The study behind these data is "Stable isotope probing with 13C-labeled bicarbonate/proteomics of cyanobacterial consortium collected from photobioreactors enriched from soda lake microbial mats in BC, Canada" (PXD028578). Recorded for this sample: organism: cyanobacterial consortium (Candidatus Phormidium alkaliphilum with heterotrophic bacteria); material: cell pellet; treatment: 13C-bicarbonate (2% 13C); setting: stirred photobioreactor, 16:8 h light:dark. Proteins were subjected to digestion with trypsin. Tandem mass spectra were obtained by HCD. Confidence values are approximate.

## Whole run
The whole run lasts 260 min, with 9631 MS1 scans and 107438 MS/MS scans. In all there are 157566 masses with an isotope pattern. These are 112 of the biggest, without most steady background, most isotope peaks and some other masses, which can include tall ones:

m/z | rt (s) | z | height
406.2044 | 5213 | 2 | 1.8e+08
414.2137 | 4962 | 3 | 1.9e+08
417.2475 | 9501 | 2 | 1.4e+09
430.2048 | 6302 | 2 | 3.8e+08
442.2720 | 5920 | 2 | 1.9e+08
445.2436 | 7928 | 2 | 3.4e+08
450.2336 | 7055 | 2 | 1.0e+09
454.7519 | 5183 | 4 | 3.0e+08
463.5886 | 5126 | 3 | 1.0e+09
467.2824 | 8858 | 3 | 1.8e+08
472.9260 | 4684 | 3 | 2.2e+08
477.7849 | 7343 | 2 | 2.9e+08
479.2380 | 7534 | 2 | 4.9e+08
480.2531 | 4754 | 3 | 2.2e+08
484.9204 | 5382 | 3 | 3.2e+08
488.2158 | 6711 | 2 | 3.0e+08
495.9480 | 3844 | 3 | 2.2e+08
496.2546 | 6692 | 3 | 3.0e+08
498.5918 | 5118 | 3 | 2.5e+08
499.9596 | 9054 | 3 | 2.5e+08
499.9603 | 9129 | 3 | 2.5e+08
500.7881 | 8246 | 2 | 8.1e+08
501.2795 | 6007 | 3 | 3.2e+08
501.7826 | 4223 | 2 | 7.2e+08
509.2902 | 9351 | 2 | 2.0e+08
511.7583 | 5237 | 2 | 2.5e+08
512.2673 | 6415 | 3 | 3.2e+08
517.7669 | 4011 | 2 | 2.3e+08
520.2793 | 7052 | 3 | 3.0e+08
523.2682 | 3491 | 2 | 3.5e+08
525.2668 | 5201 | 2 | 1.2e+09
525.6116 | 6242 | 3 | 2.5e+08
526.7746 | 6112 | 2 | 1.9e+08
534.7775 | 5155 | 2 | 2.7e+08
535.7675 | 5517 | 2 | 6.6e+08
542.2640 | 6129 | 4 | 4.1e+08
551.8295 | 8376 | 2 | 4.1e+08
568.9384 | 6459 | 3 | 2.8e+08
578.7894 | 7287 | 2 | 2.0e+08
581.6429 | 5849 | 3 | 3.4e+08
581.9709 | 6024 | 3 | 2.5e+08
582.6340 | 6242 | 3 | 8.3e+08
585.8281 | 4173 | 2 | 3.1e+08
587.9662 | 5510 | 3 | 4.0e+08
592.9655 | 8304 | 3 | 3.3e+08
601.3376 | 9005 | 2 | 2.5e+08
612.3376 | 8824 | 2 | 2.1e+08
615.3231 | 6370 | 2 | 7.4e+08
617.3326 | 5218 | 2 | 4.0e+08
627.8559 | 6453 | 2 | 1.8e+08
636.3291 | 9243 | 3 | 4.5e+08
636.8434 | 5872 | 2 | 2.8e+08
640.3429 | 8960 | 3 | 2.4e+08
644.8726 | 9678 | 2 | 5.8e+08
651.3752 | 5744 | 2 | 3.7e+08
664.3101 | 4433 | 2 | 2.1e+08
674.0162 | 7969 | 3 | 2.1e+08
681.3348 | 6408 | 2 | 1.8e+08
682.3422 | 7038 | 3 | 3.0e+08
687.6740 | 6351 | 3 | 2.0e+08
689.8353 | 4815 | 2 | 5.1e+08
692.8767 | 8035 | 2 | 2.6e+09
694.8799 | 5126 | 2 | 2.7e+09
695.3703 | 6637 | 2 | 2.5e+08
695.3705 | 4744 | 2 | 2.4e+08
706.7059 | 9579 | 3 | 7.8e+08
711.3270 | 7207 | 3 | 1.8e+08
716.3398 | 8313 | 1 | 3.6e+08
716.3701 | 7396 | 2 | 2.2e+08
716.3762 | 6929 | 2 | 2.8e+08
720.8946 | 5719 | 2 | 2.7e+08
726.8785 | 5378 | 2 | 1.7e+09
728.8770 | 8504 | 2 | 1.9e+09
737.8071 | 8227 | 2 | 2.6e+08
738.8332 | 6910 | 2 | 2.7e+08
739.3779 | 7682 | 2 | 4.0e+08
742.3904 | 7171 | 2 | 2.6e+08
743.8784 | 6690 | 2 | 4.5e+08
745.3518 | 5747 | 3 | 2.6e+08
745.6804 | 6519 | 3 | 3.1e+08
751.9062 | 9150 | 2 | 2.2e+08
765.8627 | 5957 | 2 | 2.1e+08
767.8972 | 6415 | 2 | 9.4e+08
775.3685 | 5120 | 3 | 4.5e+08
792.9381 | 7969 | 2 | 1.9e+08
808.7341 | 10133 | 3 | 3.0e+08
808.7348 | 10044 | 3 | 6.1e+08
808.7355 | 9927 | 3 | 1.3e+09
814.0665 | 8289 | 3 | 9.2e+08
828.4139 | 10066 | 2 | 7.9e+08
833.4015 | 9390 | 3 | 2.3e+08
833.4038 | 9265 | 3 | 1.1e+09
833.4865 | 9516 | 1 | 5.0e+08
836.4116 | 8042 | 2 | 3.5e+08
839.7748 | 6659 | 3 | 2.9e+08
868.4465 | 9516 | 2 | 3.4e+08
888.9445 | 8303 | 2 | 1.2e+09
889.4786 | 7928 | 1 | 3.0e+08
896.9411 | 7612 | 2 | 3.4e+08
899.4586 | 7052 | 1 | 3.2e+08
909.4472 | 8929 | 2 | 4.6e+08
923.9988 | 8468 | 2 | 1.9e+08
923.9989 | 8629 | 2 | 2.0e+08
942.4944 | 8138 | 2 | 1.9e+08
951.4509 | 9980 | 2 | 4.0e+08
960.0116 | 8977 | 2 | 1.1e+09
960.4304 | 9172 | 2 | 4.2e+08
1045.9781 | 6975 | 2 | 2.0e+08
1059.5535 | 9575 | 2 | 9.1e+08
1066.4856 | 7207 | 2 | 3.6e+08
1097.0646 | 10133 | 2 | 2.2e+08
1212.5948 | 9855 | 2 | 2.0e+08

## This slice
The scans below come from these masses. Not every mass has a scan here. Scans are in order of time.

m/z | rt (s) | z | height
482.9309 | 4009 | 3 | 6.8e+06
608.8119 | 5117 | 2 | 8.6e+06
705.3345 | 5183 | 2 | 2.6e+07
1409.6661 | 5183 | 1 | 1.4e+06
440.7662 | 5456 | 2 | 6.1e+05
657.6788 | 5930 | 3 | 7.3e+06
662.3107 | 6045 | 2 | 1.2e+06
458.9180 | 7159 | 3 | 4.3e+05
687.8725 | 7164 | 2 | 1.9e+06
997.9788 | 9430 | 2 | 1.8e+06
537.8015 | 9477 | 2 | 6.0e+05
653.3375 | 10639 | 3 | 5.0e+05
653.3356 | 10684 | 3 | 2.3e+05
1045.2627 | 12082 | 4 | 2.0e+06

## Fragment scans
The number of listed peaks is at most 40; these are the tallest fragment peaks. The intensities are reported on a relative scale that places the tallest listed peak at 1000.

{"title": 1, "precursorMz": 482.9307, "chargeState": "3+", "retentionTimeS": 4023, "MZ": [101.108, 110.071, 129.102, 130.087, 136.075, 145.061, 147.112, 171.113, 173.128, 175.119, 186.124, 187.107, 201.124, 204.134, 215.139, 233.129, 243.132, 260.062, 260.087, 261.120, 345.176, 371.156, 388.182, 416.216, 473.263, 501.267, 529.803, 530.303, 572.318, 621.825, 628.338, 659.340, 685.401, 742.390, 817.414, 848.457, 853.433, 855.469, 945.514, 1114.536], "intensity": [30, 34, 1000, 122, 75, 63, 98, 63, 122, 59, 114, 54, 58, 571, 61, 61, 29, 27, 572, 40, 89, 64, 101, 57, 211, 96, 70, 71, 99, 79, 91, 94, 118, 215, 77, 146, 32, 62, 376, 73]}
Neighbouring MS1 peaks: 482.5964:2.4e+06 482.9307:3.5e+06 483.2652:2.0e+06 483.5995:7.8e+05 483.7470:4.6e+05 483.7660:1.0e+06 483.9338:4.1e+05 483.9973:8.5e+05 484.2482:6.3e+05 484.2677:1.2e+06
Fragment matches:
175.12 → y1 +R
945.51 → y8
473.26 → y8++
529.80 → y9++ +L
659.34 → y11++ +QM
101.11 → a1
530.30 → y9++ isotope
Interpretation: KQMLEAAEKEIR isolated at M+1, outside chance

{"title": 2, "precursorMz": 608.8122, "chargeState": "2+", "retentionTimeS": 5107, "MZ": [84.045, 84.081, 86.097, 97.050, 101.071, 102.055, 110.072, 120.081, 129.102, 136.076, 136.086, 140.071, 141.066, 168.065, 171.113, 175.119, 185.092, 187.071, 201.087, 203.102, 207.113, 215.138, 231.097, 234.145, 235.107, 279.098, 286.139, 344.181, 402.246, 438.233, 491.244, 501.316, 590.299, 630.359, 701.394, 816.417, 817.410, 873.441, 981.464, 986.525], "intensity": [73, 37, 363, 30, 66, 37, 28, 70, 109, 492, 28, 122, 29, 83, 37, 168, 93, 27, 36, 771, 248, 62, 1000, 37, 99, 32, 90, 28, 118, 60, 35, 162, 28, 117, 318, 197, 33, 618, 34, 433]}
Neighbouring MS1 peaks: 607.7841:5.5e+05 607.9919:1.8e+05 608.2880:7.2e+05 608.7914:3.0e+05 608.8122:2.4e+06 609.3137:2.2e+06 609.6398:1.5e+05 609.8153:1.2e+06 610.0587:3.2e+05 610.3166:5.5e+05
Fragment matches:
175.12 → y1 +R
402.25 → y3 +QV
501.32 → y4 +V
630.36 → y5 +E
701.39 → y6 +A
816.42 → y7 +D
873.44 → y8 +G
986.53 → y9 +L
231.10 → b2 +TE
344.18 → b3 +L
203.10 → a2
171.11 → int LG
187.07 → int DA
201.09 → int AE
286.14 → int LGD
84.05 → Imm-E-H2O
86.10 → Imm-L/I
101.07 → Imm-Q
102.06 → Imm-E
Interpretation: TELGDAEVQVR, secure

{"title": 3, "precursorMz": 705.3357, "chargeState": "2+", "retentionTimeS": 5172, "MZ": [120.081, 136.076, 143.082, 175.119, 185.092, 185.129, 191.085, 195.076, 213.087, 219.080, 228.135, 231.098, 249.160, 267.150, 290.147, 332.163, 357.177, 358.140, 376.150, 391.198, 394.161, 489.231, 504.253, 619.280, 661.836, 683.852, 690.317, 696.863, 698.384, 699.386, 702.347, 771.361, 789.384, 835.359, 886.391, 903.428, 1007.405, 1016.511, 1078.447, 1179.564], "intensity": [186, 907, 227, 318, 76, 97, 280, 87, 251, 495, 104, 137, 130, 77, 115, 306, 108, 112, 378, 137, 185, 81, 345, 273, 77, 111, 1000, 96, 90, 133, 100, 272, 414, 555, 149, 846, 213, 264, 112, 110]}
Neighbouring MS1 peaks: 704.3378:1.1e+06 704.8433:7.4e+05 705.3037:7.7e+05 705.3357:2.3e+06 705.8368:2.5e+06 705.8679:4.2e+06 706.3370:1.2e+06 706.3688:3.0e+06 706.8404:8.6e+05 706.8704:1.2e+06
Fragment matches:
175.12 → y1 +R
504.25 → y5
619.28 → y6 +D
690.32 → y7 +A
789.38 → y8 +V
903.43 → y9 +N
1016.51 → y10 +L
231.10 → b2 +ET
394.16 → b3 +Y
213.09 → b2-H2O
376.15 → b3-H2O
489.23 → b4-H2O
702.35 → b6-H2O
228.14 → int LN
391.20 → int YLN
136.08 → Imm-Y
Interpretation: ETYLNVADNSGAR, secure

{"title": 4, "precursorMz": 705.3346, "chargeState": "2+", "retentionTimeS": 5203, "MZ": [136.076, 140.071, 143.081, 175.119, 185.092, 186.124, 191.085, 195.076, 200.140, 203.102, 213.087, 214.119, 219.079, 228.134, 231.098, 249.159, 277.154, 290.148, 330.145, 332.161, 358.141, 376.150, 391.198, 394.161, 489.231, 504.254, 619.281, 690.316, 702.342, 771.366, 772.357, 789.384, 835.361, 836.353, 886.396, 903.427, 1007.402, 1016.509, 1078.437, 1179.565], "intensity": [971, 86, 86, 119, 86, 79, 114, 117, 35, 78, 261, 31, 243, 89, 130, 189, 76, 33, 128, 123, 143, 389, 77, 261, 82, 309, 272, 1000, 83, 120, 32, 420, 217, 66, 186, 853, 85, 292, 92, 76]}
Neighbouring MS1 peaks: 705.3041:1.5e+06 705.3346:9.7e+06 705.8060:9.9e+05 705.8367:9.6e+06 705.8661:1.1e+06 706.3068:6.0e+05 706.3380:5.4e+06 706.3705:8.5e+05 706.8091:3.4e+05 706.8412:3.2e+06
Same precursor as scan 3. Shared peaks include that scan's b3, y1, y5, y6, y7, y8, y9 and y10.
Fragment matches:
175.12 → y1 +R
504.25 → y5
619.28 → y6 +D
690.32 → y7 +A
789.38 → y8 +V
903.43 → y9 +N
1016.51 → y10 +L
1179.57 → y11 +Y
231.10 → b2 +ET
394.16 → b3 +Y
771.37 → y8-H2O
772.36 → y8-NH3
886.40 → y9-NH3
213.09 → b2-H2O
376.15 → b3-H2O
489.23 → b4-H2O
702.34 → b6-H2O
203.10 → a2
186.12 → int NV-CO
200.14 → int LN-CO
214.12 → int NV
228.13 → int LN
249.16 → int YL-CO
277.15 → int YL
391.20 → int YLN
136.08 → Imm-Y
Interpretation: ETYLNVADNSGAR, secure

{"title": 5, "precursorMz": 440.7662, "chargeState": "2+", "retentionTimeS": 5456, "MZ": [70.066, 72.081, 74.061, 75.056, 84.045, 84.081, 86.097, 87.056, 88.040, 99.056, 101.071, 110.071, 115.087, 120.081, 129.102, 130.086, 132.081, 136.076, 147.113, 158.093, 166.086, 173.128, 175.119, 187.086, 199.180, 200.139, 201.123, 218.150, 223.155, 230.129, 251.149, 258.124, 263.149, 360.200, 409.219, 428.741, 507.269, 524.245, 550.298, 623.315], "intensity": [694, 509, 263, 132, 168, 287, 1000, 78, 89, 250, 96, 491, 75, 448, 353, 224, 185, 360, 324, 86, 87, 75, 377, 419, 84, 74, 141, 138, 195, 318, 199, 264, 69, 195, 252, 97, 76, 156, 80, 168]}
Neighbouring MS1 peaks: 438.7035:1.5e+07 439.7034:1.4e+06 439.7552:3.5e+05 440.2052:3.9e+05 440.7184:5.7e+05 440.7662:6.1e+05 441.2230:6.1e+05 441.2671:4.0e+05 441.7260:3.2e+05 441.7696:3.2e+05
Fragment matches:
147.11 → y1 +K
218.15 → y2 +A
251.15 → b2 +HL
550.30 → b5 +LDA
129.10 → y1-H2O
130.09 → y1-NH3
200.14 → y2-H2O
201.12 → y2-NH3
223.16 → a2
84.08 → Imm-K-NH3
86.10 → Imm-L/I
88.04 → Imm-D
110.07 → Imm-H
Interpretation: HLLDALAK, secure

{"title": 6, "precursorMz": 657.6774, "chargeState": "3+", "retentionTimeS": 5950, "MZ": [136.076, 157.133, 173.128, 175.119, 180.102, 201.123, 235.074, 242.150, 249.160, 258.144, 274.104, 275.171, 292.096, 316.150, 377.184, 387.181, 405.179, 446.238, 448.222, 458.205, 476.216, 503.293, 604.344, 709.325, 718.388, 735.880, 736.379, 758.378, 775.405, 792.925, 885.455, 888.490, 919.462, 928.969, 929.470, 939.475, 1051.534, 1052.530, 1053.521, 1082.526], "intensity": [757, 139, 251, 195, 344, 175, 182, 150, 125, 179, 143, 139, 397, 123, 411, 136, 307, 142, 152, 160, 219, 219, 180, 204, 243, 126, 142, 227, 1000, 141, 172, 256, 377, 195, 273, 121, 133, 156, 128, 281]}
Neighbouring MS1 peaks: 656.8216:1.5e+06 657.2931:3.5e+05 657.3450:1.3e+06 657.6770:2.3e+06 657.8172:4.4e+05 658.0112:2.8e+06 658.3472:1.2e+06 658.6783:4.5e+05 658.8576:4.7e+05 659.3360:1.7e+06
Fragment matches:
175.12 → y1 +R
503.29 → y4 +SIQ
604.34 → y5 +T
718.39 → y6 +N
775.41 → y7 +G
888.49 → y8 +L
928.97 → y17++
709.33 → b7
919.46 → b9 +PL
1082.53 → b10 +Y
758.38 → y7-NH3
157.13 → a2
173.13 → int SI-CO
201.12 → int SI
242.15 → int IQ
448.22 → int YLGN
136.08 → Imm-Y
929.47 → y17++ isotope
Interpretation: IAQGSHDPLYLGNTSIQR isolated at M+1, secure

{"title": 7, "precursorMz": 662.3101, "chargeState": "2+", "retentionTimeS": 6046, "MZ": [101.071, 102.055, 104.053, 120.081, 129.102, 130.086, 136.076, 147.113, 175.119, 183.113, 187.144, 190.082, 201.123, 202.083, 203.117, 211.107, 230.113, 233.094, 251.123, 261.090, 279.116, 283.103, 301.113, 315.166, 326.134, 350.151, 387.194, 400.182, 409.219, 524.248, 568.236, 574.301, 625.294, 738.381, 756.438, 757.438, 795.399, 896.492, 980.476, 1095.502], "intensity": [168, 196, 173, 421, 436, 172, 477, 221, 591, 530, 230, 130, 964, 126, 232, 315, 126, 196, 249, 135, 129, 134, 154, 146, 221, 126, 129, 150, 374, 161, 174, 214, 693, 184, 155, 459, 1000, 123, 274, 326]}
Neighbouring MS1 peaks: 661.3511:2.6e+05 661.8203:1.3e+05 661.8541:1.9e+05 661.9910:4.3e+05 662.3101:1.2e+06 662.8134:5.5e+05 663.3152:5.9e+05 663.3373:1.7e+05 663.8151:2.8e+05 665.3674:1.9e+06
Fragment matches:
175.12 → y1 +R
409.22 → y3 +SF
524.25 → y4 +D
625.29 → y5 +T
738.38 → y6 +I
795.40 → y7 +G
980.48 → y9 +GQ
1095.50 → y10 +D
211.11 → b2-H2O
326.13 → b3-H2O
568.24 → b6-H2O
102.06 → a1
201.12 → a2
301.11 → int DGQ
400.18 → int VDGQ
101.07 → Imm-Q
120.08 → Imm-F
Interpretation: EVDGQGITDSFR, secure

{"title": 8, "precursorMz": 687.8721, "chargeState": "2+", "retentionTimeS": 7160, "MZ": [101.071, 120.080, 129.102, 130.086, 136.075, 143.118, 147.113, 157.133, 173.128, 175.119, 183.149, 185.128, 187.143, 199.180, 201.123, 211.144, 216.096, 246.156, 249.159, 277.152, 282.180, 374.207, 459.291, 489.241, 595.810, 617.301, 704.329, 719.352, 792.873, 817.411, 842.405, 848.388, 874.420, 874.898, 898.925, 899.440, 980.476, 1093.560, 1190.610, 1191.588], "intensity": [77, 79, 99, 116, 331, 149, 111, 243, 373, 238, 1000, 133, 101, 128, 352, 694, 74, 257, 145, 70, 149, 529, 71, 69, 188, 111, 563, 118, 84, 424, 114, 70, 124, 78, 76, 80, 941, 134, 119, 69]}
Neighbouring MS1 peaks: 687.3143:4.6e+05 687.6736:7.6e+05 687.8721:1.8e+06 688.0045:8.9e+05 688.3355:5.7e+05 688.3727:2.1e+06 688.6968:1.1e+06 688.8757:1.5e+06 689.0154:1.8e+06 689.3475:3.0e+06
Fragment matches:
175.12 → y1 +R
246.16 → y2 +A
489.24 → y4 +DQ
617.30 → y5 +Q
704.33 → y6 +S
817.41 → y7 +I
980.48 → y8 +Y
1093.56 → y9 +I
1190.61 → y10 +P
595.81 → y10++
185.13 → b2 +AL
282.18 → b3 +P
157.13 → a2
173.13 → int IS-CO
183.15 → int LP-CO
201.12 → int IS
211.14 → int LP
216.10 → int SQ
249.16 → int IY-CO
277.15 → int IY
374.21 → int PIY
101.07 → Imm-Q
136.08 → Imm-Y
Interpretation: ALPIYISQDQAR, secure

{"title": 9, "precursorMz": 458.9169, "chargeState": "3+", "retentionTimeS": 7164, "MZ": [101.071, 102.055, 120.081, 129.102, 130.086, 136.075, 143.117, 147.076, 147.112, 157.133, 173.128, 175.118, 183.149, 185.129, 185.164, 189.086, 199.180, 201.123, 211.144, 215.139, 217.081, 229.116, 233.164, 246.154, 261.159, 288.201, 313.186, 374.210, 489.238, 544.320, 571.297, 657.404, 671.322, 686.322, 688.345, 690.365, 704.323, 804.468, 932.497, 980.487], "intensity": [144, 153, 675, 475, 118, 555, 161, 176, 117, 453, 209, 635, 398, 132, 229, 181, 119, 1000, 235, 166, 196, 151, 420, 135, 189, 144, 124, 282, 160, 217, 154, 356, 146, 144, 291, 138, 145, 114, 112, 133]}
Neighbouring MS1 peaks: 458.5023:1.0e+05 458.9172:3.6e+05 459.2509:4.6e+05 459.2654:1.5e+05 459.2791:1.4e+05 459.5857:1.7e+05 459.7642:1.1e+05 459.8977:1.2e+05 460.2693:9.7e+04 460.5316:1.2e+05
The same neutral mass as scan 8, at another charge and at about the same time. The peaks in common include that scan's b2, y1, y2, y4, y6 and y8.
Fragment matches:
175.12 → y1 +R
246.15 → y2 +A
374.21 → y3 +Q
489.24 → y4 +D
704.32 → y6 +SQ
980.49 → y8 +YI
185.13 → b2 +AL
686.32 → y6-H2O
157.13 → a2
101.07 → Imm-Q
136.08 → Imm-Y
Interpretation: ALPIYISQDQAR, secure

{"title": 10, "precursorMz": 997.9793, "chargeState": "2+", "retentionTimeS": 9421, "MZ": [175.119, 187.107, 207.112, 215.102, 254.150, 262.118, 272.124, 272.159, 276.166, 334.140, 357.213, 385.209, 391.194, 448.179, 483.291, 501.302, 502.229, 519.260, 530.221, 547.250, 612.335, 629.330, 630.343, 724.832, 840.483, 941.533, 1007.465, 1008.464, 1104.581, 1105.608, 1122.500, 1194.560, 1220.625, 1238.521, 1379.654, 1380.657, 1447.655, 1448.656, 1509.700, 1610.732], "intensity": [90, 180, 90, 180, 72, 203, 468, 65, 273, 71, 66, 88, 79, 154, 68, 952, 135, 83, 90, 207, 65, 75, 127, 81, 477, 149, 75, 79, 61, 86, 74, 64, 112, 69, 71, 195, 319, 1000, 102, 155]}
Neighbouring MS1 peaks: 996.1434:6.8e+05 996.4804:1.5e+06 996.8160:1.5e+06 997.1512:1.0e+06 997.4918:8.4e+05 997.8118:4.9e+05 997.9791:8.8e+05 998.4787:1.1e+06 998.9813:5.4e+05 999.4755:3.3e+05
Fragment matches:
175.12 → y1 +R
276.17 → y2 +T
391.19 → y3 +D
334.14 → b3 +ADF
448.18 → b4 +N
547.25 → b5 +V
530.22 → b5-NH3
Interpretation: ADFNVPLDDTGKITDDTR isolated at M+2, probable

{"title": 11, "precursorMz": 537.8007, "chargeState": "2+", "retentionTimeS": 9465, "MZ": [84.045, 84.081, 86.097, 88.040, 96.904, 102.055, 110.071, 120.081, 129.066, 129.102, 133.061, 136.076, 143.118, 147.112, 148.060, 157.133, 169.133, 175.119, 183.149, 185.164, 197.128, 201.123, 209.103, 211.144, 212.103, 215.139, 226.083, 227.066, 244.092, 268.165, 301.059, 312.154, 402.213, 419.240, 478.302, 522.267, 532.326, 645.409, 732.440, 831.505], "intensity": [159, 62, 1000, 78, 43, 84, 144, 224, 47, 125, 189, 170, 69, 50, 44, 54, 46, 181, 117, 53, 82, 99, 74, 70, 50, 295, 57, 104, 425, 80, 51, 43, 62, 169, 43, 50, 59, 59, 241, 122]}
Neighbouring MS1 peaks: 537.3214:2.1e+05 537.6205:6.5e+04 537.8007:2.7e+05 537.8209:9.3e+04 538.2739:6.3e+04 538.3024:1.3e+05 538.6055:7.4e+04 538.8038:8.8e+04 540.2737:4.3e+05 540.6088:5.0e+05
Fragment matches:
175.12 → y1 +R
419.24 → y3 +PF
532.33 → y4 +I
645.41 → y5 +L
732.44 → y6 +S
831.51 → y7 +V
244.09 → b2 +DQ
402.21 → y3-NH3
226.08 → b2-H2O
227.07 → b2-NH3
88.04 → a1
183.15 → int IP-CO
201.12 → int SL
211.14 → int IP
84.05 → Imm-Q-NH3
86.10 → Imm-L/I
120.08 → Imm-F
Interpretation: DQVSLIPFR, secure

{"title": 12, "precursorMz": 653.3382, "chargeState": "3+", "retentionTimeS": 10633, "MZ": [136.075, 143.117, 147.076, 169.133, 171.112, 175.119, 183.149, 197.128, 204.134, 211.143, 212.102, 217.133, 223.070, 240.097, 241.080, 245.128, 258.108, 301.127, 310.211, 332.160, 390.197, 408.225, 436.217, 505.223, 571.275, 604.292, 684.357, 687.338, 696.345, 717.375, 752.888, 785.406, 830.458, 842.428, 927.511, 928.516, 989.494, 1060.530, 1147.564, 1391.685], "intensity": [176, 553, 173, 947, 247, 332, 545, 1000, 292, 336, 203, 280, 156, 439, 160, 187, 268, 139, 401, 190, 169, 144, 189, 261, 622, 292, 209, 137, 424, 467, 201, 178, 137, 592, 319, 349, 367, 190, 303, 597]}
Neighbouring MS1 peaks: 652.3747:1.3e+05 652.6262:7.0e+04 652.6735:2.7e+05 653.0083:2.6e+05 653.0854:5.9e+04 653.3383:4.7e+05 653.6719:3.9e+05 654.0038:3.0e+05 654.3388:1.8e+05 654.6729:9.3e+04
Fragment matches:
175.12 → y1 +R
571.28 → y5
684.36 → y6 +L
785.41 → y7 +T
842.43 → y8 +G
989.49 → y9 +F
1060.53 → y10 +A
1147.56 → y11 +S
1391.69 → y13 +PF
696.35 → y13++
752.89 → y14++ +L
258.11 → b2 +EQ
687.34 → y13-H2O++
240.10 → b2-H2O
241.08 → b2-NH3
436.22 → b4-H2O
310.21 → int PVL
332.16 → int PFS
Interpretation: EQPVLPFSAFGTLGMAHR, secure

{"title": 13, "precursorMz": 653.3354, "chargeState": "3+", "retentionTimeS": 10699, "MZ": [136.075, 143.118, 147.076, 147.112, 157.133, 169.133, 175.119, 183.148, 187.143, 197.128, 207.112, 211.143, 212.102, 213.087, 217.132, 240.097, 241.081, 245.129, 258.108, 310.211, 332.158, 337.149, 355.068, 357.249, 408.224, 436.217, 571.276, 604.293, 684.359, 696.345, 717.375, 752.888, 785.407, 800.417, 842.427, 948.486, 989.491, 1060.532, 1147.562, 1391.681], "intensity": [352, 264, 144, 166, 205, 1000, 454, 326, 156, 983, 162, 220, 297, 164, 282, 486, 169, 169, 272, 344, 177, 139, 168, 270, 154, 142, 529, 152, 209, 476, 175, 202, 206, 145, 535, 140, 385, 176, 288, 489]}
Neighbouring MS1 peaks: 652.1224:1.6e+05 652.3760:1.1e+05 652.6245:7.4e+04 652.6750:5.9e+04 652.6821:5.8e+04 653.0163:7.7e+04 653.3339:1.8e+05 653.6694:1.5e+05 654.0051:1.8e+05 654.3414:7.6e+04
Same precursor as scan 12. Recurring here: that scan's y7, y8, y9, y10, y11, y13, y13++ and y14++.
Fragment matches:
175.12 → y1 +R
571.28 → y5
684.36 → y6 +L
785.41 → y7 +T
842.43 → y8 +G
989.49 → y9 +F
1060.53 → y10 +A
1147.56 → y11 +S
1391.68 → y13 +PF
696.35 → y13++
752.89 → y14++ +L
258.11 → b2 +EQ
240.10 → b2-H2O
241.08 → b2-NH3
337.15 → b3-H2O
436.22 → b4-H2O
169.13 → int PV-CO
183.15 → int LP-CO
197.13 → int PV
211.14 → int LP
217.13 → int PF-CO
245.13 → int PF
310.21 → int PVL
332.16 → int PFS
Interpretation: EQPVLPFSAFGTLGMAHR, secure

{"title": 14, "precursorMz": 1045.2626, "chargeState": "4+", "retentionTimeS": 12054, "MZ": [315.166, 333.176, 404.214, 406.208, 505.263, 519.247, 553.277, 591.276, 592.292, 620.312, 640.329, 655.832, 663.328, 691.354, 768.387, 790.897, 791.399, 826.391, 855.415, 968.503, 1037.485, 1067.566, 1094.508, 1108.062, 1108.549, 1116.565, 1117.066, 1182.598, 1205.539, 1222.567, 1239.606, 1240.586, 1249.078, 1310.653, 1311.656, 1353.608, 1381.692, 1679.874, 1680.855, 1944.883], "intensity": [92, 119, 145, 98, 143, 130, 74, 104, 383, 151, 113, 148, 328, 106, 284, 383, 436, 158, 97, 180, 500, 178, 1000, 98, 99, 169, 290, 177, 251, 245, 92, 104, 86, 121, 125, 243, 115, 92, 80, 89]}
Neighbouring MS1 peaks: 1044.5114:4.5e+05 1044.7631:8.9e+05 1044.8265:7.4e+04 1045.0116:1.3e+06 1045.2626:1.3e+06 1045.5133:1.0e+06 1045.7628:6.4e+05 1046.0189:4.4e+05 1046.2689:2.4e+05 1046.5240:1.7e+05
Fragment matches: no ion series assigned
Interpretation: no peptide assigned

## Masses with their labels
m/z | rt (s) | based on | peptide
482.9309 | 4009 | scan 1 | KQMLEAAEKEIR isolated at M+1 (only a guess)
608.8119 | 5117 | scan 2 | TELGDAEVQVR
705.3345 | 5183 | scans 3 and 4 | ETYLNVADNSGAR
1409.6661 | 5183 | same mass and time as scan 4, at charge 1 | ETYLNVADNSGAR
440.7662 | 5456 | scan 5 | HLLDALAK
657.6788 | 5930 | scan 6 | IAQGSHDPLYLGNTSIQR isolated at M+1
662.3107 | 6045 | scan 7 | EVDGQGITDSFR
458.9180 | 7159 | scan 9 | ALPIYISQDQAR
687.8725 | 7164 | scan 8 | ALPIYISQDQAR
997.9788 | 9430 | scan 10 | ADFNVPLDDTGKITDDTR isolated at M+2
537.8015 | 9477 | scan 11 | DQVSLIPFR
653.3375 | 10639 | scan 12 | EQPVLPFSAFGTLGMAHR
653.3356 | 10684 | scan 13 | EQPVLPFSAFGTLGMAHR
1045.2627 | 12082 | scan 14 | unlabelled